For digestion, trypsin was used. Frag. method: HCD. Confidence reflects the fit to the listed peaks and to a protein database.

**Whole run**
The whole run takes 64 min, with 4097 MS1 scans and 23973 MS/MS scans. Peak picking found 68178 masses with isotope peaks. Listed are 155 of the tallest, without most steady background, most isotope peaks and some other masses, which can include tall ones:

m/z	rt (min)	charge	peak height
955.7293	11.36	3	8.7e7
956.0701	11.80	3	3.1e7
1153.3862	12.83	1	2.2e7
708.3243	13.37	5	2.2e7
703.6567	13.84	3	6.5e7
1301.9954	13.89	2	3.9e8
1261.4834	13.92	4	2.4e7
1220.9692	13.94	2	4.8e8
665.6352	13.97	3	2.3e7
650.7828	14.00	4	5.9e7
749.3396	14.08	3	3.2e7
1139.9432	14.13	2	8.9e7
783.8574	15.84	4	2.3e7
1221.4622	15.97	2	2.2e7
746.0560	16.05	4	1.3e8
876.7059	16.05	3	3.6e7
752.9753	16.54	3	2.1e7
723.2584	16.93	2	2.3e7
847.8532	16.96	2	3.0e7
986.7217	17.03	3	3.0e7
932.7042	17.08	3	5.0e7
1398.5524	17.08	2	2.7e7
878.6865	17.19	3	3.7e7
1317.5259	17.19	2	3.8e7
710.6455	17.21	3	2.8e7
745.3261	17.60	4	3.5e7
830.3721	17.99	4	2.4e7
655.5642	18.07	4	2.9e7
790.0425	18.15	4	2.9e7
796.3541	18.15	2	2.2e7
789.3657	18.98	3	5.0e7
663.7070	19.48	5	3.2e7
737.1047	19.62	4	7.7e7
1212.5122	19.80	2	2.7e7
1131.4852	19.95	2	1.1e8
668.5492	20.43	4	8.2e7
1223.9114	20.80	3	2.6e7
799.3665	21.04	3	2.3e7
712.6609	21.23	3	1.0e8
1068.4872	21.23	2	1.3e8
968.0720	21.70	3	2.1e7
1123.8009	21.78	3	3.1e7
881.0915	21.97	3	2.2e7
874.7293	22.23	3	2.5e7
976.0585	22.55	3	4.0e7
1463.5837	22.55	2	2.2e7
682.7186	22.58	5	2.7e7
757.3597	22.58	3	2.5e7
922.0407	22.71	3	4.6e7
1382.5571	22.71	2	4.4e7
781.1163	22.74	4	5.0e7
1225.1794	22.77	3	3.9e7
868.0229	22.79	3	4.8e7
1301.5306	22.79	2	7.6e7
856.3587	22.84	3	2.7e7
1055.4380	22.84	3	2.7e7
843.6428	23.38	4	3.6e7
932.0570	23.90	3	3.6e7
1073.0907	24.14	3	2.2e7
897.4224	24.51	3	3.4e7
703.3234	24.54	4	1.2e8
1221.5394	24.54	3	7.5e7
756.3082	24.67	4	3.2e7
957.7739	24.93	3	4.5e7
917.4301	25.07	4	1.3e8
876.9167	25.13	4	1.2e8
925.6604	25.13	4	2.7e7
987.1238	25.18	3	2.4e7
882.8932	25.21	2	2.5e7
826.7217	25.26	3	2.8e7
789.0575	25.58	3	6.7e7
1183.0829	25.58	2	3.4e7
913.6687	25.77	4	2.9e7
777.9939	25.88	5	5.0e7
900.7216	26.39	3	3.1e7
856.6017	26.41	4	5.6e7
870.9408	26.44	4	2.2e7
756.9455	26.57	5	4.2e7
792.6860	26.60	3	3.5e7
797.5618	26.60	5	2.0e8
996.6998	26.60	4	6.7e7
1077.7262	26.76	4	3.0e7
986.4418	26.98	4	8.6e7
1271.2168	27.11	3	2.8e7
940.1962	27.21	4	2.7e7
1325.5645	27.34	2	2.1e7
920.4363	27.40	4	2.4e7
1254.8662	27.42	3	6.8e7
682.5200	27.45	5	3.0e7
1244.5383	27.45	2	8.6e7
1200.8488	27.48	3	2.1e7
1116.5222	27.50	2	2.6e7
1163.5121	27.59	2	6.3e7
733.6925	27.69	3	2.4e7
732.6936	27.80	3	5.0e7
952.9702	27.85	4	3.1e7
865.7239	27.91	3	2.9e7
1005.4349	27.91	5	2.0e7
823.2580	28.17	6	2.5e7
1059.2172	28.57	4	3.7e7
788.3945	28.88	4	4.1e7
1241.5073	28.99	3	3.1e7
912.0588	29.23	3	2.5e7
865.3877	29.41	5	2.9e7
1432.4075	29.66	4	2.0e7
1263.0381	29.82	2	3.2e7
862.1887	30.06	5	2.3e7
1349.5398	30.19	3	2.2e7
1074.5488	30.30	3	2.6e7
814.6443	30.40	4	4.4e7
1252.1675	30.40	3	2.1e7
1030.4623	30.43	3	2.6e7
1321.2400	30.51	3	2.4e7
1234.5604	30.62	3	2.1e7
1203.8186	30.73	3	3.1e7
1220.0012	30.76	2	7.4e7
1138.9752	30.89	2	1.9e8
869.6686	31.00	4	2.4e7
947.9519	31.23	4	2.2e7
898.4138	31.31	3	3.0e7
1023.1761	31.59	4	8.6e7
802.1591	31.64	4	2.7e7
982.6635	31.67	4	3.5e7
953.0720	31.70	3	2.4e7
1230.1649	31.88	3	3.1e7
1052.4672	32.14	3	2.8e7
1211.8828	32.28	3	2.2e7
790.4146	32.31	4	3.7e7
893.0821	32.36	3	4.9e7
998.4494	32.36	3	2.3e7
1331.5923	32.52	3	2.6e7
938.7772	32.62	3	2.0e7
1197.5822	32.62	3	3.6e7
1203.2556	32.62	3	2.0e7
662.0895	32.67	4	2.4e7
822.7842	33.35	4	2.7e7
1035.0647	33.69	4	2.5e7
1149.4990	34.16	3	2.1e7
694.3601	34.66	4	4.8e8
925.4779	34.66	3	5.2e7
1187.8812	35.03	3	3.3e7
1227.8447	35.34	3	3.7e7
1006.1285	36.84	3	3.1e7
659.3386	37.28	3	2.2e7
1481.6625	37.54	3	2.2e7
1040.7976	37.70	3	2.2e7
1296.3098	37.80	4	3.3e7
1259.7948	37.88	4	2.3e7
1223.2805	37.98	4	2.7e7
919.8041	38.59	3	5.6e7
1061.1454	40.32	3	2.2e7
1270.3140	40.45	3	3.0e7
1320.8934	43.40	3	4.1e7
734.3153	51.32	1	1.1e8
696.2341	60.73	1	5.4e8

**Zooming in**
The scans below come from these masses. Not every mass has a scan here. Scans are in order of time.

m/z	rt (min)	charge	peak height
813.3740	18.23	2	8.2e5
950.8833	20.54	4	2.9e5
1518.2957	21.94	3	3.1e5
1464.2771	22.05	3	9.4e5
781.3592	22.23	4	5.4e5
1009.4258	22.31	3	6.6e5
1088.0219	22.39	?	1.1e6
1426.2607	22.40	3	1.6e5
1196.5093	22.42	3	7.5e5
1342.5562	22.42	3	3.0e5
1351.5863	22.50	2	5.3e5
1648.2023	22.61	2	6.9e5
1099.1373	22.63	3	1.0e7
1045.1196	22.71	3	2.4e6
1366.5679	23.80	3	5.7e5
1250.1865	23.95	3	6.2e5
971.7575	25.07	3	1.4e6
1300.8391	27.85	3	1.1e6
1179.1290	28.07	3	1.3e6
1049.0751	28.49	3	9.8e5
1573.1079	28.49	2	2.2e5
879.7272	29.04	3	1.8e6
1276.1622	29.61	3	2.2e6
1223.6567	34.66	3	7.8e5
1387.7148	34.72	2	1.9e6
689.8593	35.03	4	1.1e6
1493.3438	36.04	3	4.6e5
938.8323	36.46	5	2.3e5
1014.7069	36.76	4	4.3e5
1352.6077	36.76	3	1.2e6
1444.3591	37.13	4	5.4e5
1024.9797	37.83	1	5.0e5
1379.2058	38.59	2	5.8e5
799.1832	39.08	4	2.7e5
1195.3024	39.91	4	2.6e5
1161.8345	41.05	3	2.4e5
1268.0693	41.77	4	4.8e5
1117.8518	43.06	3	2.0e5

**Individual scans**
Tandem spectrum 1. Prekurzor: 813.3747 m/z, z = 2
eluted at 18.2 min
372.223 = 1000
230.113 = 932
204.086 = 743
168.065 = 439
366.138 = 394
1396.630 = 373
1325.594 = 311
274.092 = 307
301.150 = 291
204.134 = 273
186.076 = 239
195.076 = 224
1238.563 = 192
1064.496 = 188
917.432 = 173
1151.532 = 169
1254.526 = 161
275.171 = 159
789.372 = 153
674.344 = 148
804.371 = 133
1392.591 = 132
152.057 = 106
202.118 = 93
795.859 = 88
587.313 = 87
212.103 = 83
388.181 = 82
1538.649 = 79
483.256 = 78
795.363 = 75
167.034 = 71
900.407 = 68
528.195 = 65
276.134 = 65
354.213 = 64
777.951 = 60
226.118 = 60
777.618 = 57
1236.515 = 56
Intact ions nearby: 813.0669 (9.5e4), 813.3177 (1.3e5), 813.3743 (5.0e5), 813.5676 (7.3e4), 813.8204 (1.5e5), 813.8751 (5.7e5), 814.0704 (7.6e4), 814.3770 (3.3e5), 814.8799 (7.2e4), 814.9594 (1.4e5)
Top candidate: TQASSSFQDSSQPAGK
How sure: 99%
Annotated peaks: a2 (202.118); y2 (204.134); b2-H2O (212.103); QP internal (226.118); b2 (230.113); y3 (275.171); FQ internal (276.134); b3 (301.150); y4-H2O (354.213); y4 (372.223); b4 (388.181); y5-NH3 (483.256); y6 (587.313); y7 (674.344); y8 (789.372); parent-H2O++ (804.371); y9-NH3 (900.407); y9 (917.432); y10 (1064.496); y11 (1151.532); b12-H2O (1236.515); y12 (1238.563); b12 (1254.526); y13 (1325.594); y14 (1396.630)

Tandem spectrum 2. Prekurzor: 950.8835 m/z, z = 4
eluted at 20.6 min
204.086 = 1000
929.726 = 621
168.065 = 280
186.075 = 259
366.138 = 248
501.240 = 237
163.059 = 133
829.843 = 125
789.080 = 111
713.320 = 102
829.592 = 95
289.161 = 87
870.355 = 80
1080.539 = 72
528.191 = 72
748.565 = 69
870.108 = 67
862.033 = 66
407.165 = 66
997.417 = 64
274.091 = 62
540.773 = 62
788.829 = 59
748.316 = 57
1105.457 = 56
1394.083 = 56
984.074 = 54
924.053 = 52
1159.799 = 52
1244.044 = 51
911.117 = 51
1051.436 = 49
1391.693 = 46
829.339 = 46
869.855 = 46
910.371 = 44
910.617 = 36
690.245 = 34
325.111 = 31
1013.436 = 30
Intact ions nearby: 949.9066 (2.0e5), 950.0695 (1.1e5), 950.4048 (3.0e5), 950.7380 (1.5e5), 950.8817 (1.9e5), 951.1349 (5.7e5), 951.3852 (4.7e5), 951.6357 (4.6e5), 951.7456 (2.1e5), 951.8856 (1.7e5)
Top candidate: not identified

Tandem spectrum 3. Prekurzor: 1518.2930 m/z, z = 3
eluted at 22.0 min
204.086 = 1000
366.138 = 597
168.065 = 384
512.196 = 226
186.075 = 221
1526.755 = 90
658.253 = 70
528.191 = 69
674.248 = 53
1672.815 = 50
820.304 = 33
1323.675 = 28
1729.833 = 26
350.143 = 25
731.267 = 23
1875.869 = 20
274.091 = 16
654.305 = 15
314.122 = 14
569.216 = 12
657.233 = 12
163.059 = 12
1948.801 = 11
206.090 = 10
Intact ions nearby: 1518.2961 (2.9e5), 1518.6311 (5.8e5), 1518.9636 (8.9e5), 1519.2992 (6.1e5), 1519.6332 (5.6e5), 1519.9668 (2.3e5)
Top candidate: unidentified

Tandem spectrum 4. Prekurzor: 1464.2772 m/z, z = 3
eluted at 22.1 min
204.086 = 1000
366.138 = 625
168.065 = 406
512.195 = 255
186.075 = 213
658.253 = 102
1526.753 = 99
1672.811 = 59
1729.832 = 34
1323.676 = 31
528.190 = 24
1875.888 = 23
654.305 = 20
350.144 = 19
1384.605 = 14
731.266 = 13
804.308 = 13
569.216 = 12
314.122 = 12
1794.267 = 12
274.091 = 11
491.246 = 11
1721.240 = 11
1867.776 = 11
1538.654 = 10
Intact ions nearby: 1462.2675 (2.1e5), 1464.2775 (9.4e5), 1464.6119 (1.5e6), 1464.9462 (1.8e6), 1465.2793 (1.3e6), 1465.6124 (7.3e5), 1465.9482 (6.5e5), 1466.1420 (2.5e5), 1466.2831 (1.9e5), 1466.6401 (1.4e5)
Top candidate: IVNETLYENTK carrying about 3065 Da of N-glycan of unsettled composition, taking the precursor as the M+2 isotope peak
How sure: 90%
Annotated peaks: HexNAc-2H2O oxonium (168.065); HexNAc-H2O oxonium (186.075); HexNAc oxonium (204.086); NeuAc-H2O oxonium (274.091); HexHexNAc oxonium (366.138); y4 (491.246); HexHexNAcFuc oxonium (512.195); Hex2HexNAc oxonium (528.190); y5 (654.305); Y0 (1323.676); Y1 (1526.753); Y1+Fuc (1672.811); Y2 (1729.832); Y2+Fuc (1875.888)

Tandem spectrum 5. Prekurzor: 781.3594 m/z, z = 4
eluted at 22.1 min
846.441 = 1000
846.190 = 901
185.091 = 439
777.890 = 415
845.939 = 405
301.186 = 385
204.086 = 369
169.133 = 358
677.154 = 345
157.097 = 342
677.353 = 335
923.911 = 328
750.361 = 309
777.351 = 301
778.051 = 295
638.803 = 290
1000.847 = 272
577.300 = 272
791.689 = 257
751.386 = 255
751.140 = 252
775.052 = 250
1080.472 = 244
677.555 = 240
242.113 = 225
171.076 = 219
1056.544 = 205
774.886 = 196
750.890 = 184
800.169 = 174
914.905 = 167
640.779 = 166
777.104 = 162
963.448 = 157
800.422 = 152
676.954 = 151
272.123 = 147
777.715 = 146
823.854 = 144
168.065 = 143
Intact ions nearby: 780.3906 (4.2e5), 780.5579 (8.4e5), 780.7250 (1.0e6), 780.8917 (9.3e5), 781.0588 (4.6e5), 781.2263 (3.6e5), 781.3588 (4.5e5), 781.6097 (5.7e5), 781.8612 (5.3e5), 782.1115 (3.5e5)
Top candidate: SPSPSSPAAVN(deam)HHSSSDISPVSNESTSSSPGK
How sure: 45%
Annotated peaks: a2 (157.097); b2 (185.091); SPG internal (242.113); b3 (272.123); y3 (301.186); y13++ (638.803); y8 (750.361); parent-NH3++++ (777.104); parent-NH3++++ isotope (777.351); b24+++ (791.689); b17++ (823.854); b19-H2O++ (914.905); b19++ (923.911); y11 (1080.472)

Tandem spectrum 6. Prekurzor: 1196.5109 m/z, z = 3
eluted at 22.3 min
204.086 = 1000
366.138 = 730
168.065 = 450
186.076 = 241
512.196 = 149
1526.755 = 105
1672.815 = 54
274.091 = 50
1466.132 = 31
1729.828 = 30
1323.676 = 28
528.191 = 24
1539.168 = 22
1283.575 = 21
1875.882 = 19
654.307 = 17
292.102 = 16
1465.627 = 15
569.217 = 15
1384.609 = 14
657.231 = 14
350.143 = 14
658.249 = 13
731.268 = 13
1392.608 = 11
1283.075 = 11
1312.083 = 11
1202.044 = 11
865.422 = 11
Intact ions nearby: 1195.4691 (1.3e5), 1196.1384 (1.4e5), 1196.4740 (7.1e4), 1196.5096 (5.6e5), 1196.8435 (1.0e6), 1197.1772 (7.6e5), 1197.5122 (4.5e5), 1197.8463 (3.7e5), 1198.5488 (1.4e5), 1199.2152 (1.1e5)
Top candidate: not identified

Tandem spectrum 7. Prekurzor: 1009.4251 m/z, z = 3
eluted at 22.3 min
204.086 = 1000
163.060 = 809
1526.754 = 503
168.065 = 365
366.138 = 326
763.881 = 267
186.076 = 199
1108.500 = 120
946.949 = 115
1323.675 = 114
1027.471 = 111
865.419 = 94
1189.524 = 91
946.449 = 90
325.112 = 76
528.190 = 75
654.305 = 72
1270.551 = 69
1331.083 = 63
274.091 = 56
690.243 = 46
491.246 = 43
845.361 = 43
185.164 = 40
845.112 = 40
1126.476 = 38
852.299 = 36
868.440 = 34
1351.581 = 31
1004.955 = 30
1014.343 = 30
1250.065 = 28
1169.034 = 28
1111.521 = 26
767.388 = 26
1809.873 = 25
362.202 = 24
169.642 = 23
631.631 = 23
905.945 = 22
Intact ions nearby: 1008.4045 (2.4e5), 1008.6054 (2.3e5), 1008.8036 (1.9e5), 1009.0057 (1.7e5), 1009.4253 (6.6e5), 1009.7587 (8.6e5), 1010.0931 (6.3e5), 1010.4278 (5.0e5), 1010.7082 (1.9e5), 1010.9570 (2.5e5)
Top candidate: IVNETLYENTK carrying about 1703 Da of N-glycan of unsettled composition
How sure: 90%
Annotated peaks: HexNAc-2H2O oxonium (168.065); a2 (185.164); HexNAc-H2O oxonium (186.076); HexNAc oxonium (204.086); y3 (362.202); HexHexNAc oxonium (366.138); y4 (491.246); Hex2HexNAc oxonium (528.190); y5 (654.305); Y1++ (763.881); y6 (767.388); Y2++ (865.419); y7 (868.440); Y3++ (946.449); Y3++ isotope (946.949); Y4++ (1027.471); Y5++ (1108.500); y9 (1111.521); Y0 (1323.675); Y1 (1526.754)

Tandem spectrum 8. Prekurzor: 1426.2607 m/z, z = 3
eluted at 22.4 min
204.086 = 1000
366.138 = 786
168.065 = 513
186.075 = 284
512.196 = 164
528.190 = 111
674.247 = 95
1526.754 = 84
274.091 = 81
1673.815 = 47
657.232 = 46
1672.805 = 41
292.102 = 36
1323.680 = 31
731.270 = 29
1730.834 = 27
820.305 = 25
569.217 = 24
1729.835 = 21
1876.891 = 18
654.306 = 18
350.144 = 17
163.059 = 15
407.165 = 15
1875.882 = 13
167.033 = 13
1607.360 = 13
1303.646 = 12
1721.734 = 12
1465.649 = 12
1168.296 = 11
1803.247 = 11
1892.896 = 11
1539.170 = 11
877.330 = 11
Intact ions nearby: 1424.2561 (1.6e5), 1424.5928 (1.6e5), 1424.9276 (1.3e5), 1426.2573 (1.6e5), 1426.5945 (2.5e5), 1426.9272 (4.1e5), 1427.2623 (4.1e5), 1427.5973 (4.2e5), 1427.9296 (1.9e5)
Top candidate: not identified

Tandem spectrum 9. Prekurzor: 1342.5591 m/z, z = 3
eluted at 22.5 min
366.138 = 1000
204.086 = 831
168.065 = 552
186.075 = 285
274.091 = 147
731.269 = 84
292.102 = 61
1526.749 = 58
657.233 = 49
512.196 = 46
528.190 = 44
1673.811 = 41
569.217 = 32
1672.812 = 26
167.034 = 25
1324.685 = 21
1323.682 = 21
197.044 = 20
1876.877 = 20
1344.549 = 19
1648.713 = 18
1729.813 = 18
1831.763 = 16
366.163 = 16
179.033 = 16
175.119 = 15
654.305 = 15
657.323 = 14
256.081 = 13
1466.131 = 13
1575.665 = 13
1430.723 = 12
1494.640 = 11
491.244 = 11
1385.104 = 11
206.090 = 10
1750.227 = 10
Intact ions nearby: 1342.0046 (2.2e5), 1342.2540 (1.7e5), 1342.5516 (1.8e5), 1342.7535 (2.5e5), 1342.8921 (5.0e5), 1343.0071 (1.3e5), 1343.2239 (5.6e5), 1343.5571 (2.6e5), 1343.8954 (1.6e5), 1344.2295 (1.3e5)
Top candidate: IVNETLYENTK with an N-glycan of about 2702 Da, composition not settled
How sure: 90%
Annotated peaks: HexNAc-2H2O oxonium (168.065); HexNAc-H2O oxonium (186.075); HexNAc oxonium (204.086); HexHexNAc oxonium (366.138); y4 (491.244); HexHexNAcFuc oxonium (512.196); Hex2HexNAc oxonium (528.190); y5 (654.305); Y0 (1323.682); Y0 isotope (1324.685); Y1 (1526.749); Y1+Fuc (1672.812); Y1+Fuc isotope (1673.811); Y2 (1729.813)

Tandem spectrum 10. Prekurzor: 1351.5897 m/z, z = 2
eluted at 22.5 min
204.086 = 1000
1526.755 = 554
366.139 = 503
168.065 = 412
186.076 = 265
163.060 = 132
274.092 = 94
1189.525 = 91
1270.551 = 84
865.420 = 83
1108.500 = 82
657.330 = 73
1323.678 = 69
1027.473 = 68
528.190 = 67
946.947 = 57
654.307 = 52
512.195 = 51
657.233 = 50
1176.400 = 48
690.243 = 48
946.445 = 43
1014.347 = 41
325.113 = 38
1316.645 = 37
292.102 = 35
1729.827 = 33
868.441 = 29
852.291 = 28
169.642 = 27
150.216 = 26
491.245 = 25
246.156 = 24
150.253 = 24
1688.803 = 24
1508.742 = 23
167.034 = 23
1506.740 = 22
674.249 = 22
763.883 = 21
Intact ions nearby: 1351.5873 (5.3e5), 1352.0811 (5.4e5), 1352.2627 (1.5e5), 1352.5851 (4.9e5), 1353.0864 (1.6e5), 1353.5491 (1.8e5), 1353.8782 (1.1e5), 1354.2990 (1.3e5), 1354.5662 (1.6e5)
Top candidate: IVNETLYENTK, glycosylated (about 1378 Da of glycan, composition uncertain)
How sure: 90%
Annotated peaks: HexNAc-2H2O oxonium (168.065); HexNAc-H2O oxonium (186.076); HexNAc oxonium (204.086); HexHexNAc oxonium (366.139); y4 (491.245); Hex2HexNAc oxonium (528.190); y5 (654.307); Y1++ (763.883); Y2++ (865.420); y7 (868.441); Y3++ (946.445); Y3++ isotope (946.947); Y4++ (1027.473); Y5++ (1108.500); Y0 (1323.678); Y1 (1526.755); Y2 (1729.827)

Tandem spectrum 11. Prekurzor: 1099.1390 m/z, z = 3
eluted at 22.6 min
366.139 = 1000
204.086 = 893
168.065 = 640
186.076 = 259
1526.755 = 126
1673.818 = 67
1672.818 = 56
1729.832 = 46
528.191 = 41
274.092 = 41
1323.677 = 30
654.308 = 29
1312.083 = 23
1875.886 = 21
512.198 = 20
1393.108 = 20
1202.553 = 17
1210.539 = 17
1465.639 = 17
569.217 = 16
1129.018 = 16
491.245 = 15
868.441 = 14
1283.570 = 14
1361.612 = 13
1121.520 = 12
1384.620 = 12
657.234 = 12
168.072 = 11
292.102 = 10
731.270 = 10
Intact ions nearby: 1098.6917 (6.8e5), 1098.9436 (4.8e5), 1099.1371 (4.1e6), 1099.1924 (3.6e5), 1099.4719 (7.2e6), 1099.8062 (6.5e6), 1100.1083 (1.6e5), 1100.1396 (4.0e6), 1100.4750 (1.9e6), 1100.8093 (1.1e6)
Top candidate: IVNETLYENTK plus an N-glycan near 1972 Da; its composition is open
How sure: 90%
Annotated peaks: HexNAc-2H2O oxonium (168.065); HexNAc-H2O oxonium (186.076); HexNAc oxonium (204.086); HexHexNAc oxonium (366.139); y4 (491.245); HexHexNAcFuc oxonium (512.198); Hex2HexNAc oxonium (528.191); y5 (654.308); y7 (868.441); Y0 (1323.677); Y1 (1526.755); Y1+Fuc (1672.818); Y1+Fuc isotope (1673.818); Y2 (1729.832); Y2+Fuc (1875.886)

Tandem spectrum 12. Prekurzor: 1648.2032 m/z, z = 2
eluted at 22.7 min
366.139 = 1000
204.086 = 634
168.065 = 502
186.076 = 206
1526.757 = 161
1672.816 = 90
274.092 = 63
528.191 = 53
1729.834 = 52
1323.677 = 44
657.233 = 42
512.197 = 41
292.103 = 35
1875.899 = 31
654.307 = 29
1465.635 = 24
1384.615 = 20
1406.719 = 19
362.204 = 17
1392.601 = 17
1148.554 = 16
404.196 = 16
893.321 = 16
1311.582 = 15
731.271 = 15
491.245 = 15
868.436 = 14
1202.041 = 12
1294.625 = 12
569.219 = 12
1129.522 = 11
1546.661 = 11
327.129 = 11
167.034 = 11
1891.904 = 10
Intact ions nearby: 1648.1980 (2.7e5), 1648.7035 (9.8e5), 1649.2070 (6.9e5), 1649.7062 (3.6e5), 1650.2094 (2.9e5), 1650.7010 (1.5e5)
Top candidate: IVNETLYENTK carrying about 1972 Da of N-glycan of unsettled composition
How sure: 90%
Annotated peaks: HexNAc-2H2O oxonium (168.065); HexNAc-H2O oxonium (186.076); HexNAc oxonium (204.086); y3 (362.204); HexHexNAc oxonium (366.139); y4 (491.245); HexHexNAcFuc oxonium (512.197); Hex2HexNAc oxonium (528.191); y5 (654.307); y7 (868.436); Y0 (1323.677); Y1 (1526.757); Y1+Fuc (1672.816); Y2 (1729.834); Y2+Fuc (1875.899); Y3 (1891.904)

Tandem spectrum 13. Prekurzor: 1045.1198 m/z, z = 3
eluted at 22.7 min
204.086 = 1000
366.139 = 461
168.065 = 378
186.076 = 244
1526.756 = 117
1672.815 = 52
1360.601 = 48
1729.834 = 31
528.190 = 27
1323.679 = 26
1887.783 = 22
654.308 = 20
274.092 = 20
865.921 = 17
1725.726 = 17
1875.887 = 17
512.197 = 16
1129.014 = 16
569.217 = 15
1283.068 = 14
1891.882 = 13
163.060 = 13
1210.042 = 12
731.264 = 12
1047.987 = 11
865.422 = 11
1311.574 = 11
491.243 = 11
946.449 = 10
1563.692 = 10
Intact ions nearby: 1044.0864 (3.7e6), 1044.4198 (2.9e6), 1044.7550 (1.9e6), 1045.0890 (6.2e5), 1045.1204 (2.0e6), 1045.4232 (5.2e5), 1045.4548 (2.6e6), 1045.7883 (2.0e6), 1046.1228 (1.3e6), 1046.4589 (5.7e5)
Top candidate: IVN(HexNAc5Hex4Fuc1)ETLYENTK
How sure: 90%
Annotated peaks: HexNAc-2H2O oxonium (168.065); HexNAc-H2O oxonium (186.076); HexNAc oxonium (204.086); HexHexNAc oxonium (366.139); y4 (491.243); HexHexNAcFuc oxonium (512.197); Hex2HexNAc oxonium (528.190); y5 (654.308); Y2++ (865.422); Y2++ isotope (865.921); Y3++ (946.449); Y0 (1323.679); Y1 (1526.756); Y1+Fuc (1672.815); Y2 (1729.834); Y2+Fuc (1875.887); Y3 (1891.882)

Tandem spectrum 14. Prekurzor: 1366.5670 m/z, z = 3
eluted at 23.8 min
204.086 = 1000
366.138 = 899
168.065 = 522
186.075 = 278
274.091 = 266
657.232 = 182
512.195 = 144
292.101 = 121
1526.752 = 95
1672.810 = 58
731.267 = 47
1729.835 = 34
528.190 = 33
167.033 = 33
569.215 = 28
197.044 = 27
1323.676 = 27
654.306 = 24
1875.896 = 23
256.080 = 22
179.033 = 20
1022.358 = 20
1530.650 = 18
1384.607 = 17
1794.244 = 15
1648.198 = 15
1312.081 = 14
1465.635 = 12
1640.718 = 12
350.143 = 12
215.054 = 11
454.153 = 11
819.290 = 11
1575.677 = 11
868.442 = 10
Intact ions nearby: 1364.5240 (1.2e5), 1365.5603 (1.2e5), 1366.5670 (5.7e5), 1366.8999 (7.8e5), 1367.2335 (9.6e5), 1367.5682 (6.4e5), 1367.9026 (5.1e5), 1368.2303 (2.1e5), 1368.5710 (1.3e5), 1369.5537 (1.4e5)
Top candidate: IVNETLYENTK with an N-glycan of about 2774 Da, composition not settled
How sure: 90%
Annotated peaks: HexNAc-2H2O oxonium (168.065); HexNAc-H2O oxonium (186.075); HexNAc oxonium (204.086); NeuAc-H2O oxonium (274.091); NeuAc oxonium (292.101); HexHexNAc oxonium (366.138); HexHexNAcFuc oxonium (512.195); Hex2HexNAc oxonium (528.190); y5 (654.306); HexHexNAcNeuAc oxonium (657.232); y7 (868.442); Y0 (1323.676); Y1 (1526.752); Y1+Fuc (1672.810); Y2 (1729.835); Y2+Fuc (1875.896)

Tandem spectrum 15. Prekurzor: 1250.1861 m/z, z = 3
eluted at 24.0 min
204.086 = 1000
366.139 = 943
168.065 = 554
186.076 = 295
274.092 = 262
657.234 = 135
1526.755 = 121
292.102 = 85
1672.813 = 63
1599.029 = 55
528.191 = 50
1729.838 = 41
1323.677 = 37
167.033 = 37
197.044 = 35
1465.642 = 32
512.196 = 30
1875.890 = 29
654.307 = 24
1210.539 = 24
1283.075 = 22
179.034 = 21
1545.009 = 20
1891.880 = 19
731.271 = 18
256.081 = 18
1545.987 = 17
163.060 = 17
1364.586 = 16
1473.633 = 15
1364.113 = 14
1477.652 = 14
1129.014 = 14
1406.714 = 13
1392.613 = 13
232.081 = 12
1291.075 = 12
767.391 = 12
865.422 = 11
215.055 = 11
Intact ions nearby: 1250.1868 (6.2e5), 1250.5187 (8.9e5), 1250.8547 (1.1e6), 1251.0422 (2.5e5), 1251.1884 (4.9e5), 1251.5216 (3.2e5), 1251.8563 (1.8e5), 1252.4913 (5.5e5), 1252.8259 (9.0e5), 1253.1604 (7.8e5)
Top candidate: IVN(HexNAc5Hex6Fuc1NeuAc1)ETLYENTK
How sure: 90%
Annotated peaks: HexNAc-2H2O oxonium (168.065); HexNAc-H2O oxonium (186.076); HexNAc oxonium (204.086); NeuAc-H2O oxonium (274.092); NeuAc oxonium (292.102); HexHexNAc oxonium (366.139); HexHexNAcFuc oxonium (512.196); Hex2HexNAc oxonium (528.191); y5 (654.307); HexHexNAcNeuAc oxonium (657.234); y6 (767.391); Y2++ (865.422); Y0 (1323.677); Y1 (1526.755); Y1+Fuc (1672.813); Y2 (1729.838); Y2+Fuc (1875.890); Y3 (1891.880)

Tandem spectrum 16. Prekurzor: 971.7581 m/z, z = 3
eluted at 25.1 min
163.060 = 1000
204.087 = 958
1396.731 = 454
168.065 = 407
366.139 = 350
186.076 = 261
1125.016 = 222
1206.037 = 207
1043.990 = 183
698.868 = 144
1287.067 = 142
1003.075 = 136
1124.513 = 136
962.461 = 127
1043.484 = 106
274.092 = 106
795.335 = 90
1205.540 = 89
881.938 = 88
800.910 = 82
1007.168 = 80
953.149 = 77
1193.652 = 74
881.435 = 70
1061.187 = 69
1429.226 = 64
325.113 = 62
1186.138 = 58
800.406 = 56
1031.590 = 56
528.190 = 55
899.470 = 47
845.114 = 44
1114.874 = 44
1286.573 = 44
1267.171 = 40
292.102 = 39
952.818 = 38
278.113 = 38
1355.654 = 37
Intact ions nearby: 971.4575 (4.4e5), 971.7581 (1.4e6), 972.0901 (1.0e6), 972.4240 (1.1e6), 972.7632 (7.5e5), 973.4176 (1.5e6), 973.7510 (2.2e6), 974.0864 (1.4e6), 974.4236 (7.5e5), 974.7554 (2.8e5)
Top candidate: unassigned

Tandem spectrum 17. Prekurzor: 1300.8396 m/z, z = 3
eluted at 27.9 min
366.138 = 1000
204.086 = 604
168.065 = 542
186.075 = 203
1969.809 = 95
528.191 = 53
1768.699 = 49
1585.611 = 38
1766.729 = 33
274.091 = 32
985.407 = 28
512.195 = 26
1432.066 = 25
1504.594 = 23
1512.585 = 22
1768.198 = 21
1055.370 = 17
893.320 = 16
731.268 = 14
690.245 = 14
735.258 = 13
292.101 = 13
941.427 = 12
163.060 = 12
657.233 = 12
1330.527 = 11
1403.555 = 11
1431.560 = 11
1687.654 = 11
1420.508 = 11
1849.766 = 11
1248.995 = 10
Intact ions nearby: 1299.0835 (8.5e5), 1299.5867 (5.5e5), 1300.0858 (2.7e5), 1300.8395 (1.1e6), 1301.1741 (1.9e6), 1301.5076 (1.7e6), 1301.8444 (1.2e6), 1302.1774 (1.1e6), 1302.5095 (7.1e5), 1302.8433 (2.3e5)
Top candidate: unassigned

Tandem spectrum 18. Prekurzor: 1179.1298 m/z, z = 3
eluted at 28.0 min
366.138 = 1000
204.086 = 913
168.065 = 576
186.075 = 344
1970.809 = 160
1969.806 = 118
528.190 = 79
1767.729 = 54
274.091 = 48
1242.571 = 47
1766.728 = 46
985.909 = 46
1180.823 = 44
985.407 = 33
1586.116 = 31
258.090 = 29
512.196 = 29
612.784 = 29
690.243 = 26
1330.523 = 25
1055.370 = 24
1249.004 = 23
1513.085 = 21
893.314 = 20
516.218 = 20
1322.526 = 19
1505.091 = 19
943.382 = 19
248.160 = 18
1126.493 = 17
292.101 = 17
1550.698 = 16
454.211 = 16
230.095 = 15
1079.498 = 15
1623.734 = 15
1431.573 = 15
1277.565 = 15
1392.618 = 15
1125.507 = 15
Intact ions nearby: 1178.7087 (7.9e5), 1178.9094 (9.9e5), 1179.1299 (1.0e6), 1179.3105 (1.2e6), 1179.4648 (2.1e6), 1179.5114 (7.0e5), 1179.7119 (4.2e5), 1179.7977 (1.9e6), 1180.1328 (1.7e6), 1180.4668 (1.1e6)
Top candidate: unidentified

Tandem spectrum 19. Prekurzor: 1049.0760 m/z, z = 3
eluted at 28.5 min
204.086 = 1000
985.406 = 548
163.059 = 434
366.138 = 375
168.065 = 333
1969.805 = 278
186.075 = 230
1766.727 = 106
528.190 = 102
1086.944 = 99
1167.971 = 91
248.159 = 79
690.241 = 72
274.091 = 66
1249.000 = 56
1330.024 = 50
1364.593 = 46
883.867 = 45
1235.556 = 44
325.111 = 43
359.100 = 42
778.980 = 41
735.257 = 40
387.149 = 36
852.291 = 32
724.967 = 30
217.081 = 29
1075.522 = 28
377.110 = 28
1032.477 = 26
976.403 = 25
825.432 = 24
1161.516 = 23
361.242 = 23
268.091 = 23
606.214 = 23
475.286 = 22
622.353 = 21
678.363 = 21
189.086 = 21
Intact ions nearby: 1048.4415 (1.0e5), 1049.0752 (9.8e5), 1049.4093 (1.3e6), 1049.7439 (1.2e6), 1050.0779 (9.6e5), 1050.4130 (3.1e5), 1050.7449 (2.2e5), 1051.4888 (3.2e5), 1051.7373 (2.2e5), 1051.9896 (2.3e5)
Top candidate: DTC(cam)TQEC(cam)SYFNITK, glycosylated (about 1378 Da of glycan, composition uncertain)
How sure: 90%
Annotated peaks: HexNAc-2H2O oxonium (168.065); HexNAc-H2O oxonium (186.075); a2 (189.086); HexNAc oxonium (204.086); b2 (217.081); y2 (248.159); b3-H2O (359.100); y3 (361.242); HexHexNAc oxonium (366.138); b3 (377.110); y4 (475.286); Hex2HexNAc oxonium (528.190); b5 (606.214); y5 (622.353); Y2+++ (724.967); b6 (735.257); Y3+++ (778.980); Y0++ (883.867); Y1++ (985.406); y8 (1032.477); Y2++ (1086.944); y9 (1161.516); Y3++ (1167.971); Y4++ (1249.000); Y5++ (1330.024); Y0 (1766.727); Y1 (1969.805)

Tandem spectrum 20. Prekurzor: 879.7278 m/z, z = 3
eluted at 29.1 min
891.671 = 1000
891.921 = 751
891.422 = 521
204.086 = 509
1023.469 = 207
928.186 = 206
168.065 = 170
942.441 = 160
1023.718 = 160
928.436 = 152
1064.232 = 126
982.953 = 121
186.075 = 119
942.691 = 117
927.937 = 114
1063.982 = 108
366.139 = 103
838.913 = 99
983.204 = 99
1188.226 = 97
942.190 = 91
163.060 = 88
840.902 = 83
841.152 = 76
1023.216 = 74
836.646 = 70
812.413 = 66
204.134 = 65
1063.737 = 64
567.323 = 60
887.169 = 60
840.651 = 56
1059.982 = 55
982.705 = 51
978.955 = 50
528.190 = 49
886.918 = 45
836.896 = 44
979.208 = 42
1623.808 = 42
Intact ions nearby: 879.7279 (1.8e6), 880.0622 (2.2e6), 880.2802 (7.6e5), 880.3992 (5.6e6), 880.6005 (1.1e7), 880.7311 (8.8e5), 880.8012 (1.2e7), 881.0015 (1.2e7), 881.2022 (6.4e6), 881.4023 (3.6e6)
Top candidate: unidentified

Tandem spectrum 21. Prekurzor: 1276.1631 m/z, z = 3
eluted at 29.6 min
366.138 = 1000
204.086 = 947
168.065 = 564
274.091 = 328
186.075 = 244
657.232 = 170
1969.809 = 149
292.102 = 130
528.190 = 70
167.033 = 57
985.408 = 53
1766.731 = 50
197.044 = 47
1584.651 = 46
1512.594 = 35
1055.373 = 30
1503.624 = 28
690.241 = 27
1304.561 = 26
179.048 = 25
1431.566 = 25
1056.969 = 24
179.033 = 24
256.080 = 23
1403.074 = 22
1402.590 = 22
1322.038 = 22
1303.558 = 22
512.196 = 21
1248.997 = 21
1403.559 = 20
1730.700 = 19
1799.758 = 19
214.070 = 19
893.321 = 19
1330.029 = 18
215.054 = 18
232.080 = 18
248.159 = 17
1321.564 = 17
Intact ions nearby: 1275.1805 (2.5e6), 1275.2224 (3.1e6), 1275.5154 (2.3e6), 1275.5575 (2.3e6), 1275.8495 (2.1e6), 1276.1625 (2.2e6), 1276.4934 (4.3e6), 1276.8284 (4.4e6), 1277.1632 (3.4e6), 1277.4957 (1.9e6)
Top candidate: no reliable match

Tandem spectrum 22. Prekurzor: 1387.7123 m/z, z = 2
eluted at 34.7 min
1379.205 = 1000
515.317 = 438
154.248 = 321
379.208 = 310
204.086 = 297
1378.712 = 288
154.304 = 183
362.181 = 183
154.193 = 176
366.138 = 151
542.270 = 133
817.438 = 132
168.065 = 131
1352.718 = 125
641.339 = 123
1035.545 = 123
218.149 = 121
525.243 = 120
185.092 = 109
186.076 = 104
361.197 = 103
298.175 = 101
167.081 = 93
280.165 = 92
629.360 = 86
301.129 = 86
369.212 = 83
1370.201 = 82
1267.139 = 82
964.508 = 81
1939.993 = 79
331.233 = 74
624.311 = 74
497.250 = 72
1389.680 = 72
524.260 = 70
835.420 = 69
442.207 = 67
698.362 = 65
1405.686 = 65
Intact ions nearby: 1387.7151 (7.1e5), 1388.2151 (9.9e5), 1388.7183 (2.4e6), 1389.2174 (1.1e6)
Top candidate: QLHYVGHSQGTTIGFIAFSTNPSLAK
How sure: 99%
Annotated peaks: PS-H2O internal (167.081); PS internal (185.092); y2 (218.149); PSL-H2O internal (280.165); PSL internal (298.175); HY internal (301.129); y3 (331.233); b3-H2O (361.197); b3-NH3 (362.181); PSLA internal (369.212); b3 (379.208); y5 (515.317); b4-H2O (524.260); b4-NH3 (525.243); b4 (542.270); b5-NH3 (624.311); y6 (629.360); b5 (641.339); b6 (698.362); y8 (817.438); b7 (835.420); y9 (964.508); y10 (1035.545); y24++ (1267.139); y13 (1352.718); parent-H2O++ (1378.712); parent-NH3++ (1379.205); b13-NH3 (1405.686); y19 (1939.993)

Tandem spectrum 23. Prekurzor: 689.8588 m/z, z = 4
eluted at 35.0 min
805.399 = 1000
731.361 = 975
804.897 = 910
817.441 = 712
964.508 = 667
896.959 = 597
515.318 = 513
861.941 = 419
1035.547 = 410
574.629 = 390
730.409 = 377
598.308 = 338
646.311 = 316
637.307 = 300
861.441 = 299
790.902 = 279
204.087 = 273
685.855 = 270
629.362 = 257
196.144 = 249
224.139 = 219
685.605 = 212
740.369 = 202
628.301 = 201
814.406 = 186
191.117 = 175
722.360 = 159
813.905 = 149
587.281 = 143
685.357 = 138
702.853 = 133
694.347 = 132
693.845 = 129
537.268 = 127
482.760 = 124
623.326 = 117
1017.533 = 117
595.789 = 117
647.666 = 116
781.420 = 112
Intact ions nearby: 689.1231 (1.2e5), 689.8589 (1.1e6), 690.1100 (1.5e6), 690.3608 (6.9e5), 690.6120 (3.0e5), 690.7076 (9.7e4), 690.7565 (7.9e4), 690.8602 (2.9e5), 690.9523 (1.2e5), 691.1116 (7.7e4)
Top candidate: no peptide assigned

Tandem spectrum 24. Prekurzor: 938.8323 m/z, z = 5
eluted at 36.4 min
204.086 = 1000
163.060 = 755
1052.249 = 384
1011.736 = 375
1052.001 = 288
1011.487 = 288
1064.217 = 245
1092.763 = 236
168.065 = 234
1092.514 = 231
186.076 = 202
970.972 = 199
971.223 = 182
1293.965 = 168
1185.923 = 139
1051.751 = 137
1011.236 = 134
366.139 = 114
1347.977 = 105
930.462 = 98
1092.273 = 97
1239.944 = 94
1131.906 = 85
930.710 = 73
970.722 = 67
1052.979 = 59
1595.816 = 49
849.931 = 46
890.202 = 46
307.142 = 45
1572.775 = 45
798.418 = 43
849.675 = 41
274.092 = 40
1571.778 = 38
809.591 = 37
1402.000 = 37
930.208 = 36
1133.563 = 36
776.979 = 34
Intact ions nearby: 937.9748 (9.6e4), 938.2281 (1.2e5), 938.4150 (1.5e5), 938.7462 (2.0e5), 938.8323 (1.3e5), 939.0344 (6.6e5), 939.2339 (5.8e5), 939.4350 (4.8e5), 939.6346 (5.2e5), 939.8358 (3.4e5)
Top candidate: unidentified

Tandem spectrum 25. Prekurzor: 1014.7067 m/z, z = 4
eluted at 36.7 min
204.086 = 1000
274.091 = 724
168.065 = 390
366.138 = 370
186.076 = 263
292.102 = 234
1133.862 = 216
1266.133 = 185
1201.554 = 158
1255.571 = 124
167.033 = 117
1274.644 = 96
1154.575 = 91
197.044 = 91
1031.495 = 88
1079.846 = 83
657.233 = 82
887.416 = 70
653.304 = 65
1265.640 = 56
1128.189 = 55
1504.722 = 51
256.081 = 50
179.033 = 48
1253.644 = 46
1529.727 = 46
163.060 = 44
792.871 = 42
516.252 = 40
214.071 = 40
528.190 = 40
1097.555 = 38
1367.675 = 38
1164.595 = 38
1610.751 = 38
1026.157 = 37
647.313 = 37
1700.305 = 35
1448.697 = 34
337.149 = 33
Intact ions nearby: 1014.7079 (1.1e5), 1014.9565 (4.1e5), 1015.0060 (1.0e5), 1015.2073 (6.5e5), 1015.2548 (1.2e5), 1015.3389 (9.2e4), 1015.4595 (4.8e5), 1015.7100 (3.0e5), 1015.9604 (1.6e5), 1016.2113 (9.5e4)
Top candidate: QPQPN(HexNAc3Hex5NeuAc1)VSELVVGPLPHPSYMR
How sure: 90%
Annotated peaks: HexNAc-2H2O oxonium (168.065); HexNAc-H2O oxonium (186.076); HexNAc oxonium (204.086); NeuAc-H2O oxonium (274.091); NeuAc oxonium (292.102); b3-NH3 (337.149); HexHexNAc oxonium (366.138); Hex2HexNAc oxonium (528.190); b6-NH3 (647.313); y5 (653.304); HexHexNAcNeuAc oxonium (657.233); y7 (887.416); Y5+++ (1079.846); y9 (1097.555); y10 (1154.575); y11 (1253.644); Y1++ (1274.644)

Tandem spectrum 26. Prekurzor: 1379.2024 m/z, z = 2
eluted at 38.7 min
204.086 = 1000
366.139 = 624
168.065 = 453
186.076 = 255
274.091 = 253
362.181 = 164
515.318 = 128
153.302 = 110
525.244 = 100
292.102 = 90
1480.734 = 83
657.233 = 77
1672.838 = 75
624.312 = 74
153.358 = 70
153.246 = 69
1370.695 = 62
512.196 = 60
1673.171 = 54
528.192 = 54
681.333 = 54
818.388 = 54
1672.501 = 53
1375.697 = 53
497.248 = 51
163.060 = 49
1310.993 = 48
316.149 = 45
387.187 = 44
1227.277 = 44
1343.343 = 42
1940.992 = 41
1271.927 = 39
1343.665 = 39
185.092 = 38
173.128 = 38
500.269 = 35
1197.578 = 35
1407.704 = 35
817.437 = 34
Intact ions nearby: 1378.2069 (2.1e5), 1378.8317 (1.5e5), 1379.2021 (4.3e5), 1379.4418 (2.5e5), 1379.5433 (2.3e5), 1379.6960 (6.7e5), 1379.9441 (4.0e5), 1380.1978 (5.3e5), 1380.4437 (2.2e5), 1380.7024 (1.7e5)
Relative to scan 22, the neutral mass is about 17.02 Da lighter. Shared peaks include scan 22's y5 and y8. Shifted by that mass: that scan's b3 to 362.181, b4 to 525.244, b5 to 624.312, b6 to 681.333, b7 to 818.388.
Top candidate: (pyro)-QLHYVGHSQGTTIGFIAFSTNPSLAK
How sure: 90%
Annotated peaks: b3 (362.181); a4 (497.248); y5 (515.318); b4 (525.244); b5 (624.312); b6 (681.333); y8 (817.437); b7 (818.388); parent-NH3++ (1370.695)

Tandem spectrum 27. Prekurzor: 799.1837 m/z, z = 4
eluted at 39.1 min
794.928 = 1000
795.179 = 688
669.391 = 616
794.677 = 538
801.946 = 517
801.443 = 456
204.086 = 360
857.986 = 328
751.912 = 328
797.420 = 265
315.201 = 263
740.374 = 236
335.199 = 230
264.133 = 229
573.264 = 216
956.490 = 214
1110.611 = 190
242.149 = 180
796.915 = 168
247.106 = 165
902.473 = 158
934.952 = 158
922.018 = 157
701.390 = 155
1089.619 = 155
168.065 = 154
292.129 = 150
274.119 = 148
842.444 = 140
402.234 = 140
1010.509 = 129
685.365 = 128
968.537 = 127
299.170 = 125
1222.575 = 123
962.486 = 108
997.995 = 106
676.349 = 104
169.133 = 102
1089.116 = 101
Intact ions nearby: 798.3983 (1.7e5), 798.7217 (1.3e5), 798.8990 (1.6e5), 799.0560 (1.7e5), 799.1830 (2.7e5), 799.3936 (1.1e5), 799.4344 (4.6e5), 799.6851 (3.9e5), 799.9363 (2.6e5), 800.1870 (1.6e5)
Top candidate: QYINAIKDYELQLVTYKAQLEPVASPAK
How sure: 90%
Annotated peaks: LQ internal (242.149); a2 (264.133); b2-H2O (274.119); b2 (292.129); INA internal (299.170); y3 (315.201); y7++ (335.199); y4 (402.234); b5-NH3 (573.264); y7 (669.391); b11++ (676.349); b6-H2O (685.365); y13++ (701.390); b12++ (740.374); y14++ (751.912); parent-H2O++++ (794.677); parent-NH3++++ (794.928); parent-NH3++++ isotope (795.179); b13++ (796.915); b13++ isotope (797.420); y15++ (801.443); y15++ isotope (801.946); b21+++ (842.444); y16++ (857.986); y17++ (922.018); y11 (1110.611)

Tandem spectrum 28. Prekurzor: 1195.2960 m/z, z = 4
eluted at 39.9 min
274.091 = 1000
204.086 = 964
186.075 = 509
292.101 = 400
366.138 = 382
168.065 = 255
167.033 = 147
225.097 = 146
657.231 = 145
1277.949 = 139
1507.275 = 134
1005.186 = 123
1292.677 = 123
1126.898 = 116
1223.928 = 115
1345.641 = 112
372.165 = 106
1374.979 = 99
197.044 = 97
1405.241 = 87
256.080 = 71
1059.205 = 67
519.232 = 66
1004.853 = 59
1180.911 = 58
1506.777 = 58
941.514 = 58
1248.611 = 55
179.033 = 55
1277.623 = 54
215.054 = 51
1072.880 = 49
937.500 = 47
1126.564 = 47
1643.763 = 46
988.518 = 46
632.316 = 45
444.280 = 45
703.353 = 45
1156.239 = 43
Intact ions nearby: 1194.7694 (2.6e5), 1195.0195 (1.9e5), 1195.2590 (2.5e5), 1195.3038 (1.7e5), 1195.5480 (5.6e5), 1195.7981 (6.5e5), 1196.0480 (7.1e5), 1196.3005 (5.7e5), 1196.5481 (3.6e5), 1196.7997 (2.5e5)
Top candidate: none found

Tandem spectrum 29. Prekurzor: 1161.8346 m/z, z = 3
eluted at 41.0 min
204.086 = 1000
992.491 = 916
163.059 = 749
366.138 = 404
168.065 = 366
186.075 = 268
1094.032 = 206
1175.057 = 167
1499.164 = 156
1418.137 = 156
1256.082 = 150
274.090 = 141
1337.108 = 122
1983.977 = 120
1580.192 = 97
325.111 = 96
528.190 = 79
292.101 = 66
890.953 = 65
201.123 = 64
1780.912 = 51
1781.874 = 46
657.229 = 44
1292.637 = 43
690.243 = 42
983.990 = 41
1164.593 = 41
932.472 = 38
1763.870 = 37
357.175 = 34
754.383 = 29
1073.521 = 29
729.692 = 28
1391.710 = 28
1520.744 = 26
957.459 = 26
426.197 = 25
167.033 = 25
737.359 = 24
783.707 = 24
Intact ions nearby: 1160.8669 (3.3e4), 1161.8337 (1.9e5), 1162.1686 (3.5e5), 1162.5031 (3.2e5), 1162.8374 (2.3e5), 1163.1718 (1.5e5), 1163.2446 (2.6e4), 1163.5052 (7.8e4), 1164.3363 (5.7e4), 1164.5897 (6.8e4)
Top candidate: DLQSLEDILHQVENK carrying about 1703 Da of N-glycan of unsettled composition
How sure: 90%
Annotated peaks: HexNAc-2H2O oxonium (168.065); HexNAc-H2O oxonium (186.075); a2 (201.123); HexNAc oxonium (204.086); b3 (357.175); HexHexNAc oxonium (366.138); b4-H2O (426.197); Hex2HexNAc oxonium (528.190); Y2+++ (729.692); y6-NH3 (737.359); y6 (754.383); Y3+++ (783.707); Y0++ (890.953); Y1++ (992.491); Y2++ (1094.032); b10 (1164.593); Y3++ (1175.057); Y4++ (1256.082); b11 (1292.637); Y5++ (1337.108); b12 (1391.710); b13 (1520.744); Y0 (1780.912); Y1 (1983.977)

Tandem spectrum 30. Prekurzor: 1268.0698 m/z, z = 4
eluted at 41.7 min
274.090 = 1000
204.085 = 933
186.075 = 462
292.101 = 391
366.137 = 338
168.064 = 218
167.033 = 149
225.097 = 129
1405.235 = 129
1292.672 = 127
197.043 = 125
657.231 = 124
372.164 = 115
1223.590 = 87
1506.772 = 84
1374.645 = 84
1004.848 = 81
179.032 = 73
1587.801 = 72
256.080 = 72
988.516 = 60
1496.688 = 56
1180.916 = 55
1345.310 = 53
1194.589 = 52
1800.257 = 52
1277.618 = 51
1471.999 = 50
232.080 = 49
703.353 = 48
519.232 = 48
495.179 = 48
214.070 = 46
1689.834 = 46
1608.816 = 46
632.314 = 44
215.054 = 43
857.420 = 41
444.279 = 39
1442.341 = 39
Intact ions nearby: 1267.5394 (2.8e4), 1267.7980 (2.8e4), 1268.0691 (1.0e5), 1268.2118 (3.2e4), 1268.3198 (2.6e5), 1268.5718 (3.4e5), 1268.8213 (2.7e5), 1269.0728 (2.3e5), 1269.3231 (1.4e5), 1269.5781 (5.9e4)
Top candidate: unidentified

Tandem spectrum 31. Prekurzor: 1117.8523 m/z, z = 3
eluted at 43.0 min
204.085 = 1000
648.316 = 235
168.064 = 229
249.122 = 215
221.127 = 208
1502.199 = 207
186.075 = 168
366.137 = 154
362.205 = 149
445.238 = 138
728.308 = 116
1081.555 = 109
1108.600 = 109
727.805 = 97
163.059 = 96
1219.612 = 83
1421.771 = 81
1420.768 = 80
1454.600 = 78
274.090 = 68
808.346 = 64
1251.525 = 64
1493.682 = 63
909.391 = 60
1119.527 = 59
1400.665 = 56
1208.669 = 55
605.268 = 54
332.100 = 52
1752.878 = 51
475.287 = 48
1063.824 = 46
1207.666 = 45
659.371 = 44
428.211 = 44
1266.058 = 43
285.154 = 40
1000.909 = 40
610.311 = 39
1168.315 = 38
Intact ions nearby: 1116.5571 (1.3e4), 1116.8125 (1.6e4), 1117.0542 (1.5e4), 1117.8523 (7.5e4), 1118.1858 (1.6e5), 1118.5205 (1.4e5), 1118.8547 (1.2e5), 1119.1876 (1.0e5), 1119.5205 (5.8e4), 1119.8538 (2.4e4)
Top candidate: unknown

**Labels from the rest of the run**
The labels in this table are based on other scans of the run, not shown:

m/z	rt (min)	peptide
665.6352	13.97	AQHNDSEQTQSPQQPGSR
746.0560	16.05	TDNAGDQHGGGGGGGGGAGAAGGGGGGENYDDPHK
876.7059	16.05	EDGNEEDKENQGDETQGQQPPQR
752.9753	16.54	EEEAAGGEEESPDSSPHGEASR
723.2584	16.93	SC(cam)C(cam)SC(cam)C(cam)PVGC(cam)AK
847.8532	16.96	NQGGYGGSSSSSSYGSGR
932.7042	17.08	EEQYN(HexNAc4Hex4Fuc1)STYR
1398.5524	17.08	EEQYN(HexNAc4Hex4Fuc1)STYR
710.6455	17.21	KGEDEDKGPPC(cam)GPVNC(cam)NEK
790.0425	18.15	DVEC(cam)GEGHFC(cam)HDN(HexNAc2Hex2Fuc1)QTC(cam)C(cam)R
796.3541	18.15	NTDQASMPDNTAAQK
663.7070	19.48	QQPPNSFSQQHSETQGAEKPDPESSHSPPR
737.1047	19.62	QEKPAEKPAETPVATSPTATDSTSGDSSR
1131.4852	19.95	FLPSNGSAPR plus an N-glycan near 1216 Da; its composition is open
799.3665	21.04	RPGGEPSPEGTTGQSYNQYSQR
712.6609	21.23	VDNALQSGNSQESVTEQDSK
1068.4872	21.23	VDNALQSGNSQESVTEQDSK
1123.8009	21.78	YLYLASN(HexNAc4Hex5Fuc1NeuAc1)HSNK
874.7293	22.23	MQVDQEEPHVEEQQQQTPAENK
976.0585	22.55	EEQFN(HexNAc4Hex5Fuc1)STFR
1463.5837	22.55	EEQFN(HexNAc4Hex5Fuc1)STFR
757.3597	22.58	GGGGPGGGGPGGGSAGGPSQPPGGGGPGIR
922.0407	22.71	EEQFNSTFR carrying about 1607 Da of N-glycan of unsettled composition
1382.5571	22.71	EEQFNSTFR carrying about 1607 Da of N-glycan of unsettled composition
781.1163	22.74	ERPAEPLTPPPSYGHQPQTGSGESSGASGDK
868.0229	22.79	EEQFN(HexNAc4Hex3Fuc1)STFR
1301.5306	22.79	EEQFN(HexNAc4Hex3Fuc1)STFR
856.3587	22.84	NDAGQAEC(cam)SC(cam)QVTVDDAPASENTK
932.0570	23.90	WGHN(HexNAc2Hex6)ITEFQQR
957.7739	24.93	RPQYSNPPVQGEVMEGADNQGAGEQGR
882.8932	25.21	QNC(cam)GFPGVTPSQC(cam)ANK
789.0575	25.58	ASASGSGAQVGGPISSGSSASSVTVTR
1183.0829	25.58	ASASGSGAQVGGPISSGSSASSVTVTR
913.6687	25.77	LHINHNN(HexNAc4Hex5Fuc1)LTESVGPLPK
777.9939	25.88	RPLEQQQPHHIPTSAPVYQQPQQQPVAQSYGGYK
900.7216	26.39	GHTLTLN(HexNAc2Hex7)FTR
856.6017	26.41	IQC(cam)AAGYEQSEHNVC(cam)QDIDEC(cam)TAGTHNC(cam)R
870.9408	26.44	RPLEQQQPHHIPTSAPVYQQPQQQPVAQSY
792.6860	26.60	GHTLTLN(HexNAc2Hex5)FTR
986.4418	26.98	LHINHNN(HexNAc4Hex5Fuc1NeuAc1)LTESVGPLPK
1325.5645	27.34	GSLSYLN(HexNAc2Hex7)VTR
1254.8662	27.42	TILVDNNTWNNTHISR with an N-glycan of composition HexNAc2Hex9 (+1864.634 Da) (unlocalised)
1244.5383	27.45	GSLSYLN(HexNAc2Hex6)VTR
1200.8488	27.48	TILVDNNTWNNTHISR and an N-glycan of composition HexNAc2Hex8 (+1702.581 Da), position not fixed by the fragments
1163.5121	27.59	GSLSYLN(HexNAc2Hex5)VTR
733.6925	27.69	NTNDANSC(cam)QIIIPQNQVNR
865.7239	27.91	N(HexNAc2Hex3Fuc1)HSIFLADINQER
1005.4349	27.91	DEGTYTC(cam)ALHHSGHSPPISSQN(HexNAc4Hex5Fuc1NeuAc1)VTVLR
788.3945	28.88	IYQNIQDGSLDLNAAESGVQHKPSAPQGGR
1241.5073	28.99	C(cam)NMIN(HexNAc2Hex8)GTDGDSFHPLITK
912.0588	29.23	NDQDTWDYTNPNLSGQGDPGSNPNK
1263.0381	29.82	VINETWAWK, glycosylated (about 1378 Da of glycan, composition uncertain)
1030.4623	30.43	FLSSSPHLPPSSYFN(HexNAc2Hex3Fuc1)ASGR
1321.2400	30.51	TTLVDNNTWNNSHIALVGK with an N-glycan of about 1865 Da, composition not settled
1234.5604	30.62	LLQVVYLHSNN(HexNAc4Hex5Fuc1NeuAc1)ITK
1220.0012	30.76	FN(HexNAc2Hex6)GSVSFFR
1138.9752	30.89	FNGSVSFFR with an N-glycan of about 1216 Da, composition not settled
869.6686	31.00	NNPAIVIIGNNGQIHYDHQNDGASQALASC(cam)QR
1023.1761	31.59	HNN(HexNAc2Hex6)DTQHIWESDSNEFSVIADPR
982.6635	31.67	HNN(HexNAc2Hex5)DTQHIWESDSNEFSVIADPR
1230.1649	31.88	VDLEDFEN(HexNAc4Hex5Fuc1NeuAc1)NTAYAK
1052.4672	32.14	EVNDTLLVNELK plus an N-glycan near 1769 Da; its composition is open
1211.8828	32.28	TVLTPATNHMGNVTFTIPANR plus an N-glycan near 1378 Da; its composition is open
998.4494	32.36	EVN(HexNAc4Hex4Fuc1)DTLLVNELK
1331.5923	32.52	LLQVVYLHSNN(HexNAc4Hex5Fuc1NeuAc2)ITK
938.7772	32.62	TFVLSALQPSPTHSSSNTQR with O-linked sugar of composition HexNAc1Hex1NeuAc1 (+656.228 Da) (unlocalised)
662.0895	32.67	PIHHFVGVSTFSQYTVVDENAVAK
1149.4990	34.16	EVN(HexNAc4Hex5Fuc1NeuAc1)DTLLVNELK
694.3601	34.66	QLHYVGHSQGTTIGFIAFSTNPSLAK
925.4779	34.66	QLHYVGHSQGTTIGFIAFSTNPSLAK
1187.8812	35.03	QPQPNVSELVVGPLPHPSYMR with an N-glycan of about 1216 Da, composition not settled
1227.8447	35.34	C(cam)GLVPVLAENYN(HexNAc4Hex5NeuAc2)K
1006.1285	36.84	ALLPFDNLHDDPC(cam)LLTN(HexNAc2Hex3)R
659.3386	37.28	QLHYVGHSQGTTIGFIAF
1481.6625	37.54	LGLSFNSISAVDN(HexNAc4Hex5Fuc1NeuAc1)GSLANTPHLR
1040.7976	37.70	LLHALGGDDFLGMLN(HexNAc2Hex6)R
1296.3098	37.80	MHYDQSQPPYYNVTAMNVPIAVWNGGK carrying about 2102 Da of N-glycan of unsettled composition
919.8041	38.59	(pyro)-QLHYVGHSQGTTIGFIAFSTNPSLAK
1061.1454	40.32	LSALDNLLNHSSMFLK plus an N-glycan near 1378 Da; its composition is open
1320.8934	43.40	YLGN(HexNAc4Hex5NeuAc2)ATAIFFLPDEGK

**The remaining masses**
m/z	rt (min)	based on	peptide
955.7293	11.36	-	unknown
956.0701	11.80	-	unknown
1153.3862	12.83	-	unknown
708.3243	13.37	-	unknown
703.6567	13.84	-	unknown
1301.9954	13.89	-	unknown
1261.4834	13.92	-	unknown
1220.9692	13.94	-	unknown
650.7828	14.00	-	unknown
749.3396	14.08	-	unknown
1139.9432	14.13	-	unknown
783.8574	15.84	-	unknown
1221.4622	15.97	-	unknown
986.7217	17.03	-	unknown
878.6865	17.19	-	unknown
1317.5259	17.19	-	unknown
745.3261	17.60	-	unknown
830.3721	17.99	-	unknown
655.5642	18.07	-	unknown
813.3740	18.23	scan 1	TQASSSFQDSSQPAGK
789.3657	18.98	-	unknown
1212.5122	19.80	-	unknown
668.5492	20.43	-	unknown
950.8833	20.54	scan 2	unknown
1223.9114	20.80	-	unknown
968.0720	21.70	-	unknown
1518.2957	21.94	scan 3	unknown
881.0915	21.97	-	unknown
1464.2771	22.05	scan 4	IVNETLYENTK, glycosylated (about 3065 Da of glycan, composition uncertain), taking the precursor as the M+2 isotope peak
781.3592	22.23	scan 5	SPSPSSPAAVN(deam)HHSSSDISPVSNESTSSSPGK (only a guess)
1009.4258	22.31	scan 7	IVNETLYENTK with an N-glycan of about 1703 Da, composition not settled
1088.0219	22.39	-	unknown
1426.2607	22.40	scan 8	unknown
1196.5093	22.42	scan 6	unknown
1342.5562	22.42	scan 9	IVNETLYENTK plus an N-glycan near 2702 Da; its composition is open
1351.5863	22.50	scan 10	IVNETLYENTK plus an N-glycan near 1378 Da; its composition is open
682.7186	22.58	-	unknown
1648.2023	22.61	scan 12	IVNETLYENTK carrying about 1972 Da of N-glycan of unsettled composition
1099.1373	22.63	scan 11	IVNETLYENTK, glycosylated (about 1972 Da of glycan, composition uncertain)
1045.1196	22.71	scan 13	IVN(HexNAc5Hex4Fuc1)ETLYENTK
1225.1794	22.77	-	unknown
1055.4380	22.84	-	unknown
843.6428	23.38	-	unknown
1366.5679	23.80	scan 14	IVNETLYENTK, glycosylated (about 2774 Da of glycan, composition uncertain)
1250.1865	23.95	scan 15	IVN(HexNAc5Hex6Fuc1NeuAc1)ETLYENTK
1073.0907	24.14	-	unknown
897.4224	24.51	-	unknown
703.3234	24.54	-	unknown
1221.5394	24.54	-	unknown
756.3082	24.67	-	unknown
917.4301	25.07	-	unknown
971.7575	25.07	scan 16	unknown
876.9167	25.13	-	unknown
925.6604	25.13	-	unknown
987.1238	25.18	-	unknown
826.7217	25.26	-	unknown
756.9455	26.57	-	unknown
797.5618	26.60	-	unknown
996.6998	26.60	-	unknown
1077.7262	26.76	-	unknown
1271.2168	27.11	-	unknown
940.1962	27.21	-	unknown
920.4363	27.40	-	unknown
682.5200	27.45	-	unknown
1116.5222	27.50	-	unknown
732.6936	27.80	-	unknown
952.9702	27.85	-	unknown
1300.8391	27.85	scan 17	unknown
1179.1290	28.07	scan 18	unknown
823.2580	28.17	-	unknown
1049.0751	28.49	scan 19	DTC(cam)TQEC(cam)SYFNITK carrying about 1378 Da of N-glycan of unsettled composition
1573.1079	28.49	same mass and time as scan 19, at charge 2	DTC(cam)TQEC(cam)SYFNITK, glycosylated (about 1378 Da of glycan, composition uncertain)
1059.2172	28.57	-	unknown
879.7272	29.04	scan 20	unknown
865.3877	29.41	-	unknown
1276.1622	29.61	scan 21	unknown
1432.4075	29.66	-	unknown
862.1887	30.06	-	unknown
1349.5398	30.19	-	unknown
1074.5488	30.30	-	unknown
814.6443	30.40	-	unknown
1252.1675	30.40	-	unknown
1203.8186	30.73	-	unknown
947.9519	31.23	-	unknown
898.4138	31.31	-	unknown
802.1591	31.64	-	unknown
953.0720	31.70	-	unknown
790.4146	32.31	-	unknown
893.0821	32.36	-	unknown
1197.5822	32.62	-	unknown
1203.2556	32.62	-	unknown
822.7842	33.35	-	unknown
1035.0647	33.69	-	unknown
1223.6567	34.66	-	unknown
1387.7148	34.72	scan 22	QLHYVGHSQGTTIGFIAFSTNPSLAK
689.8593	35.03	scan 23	unknown
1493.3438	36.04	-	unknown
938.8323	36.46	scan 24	unknown
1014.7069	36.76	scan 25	QPQPN(HexNAc3Hex5NeuAc1)VSELVVGPLPHPSYMR
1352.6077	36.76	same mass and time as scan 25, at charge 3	QPQPN(HexNAc3Hex5NeuAc1)VSELVVGPLPHPSYMR
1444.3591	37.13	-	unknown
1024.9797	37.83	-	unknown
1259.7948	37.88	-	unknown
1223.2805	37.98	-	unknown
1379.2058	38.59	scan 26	(pyro)-QLHYVGHSQGTTIGFIAFSTNPSLAK
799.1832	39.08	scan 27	QYINAIKDYELQLVTYKAQLEPVASPAK
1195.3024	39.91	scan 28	unknown
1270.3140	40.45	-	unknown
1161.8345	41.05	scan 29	DLQSLEDILHQVENK, glycosylated (about 1703 Da of glycan, composition uncertain)
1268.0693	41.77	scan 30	unknown
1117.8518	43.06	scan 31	unknown
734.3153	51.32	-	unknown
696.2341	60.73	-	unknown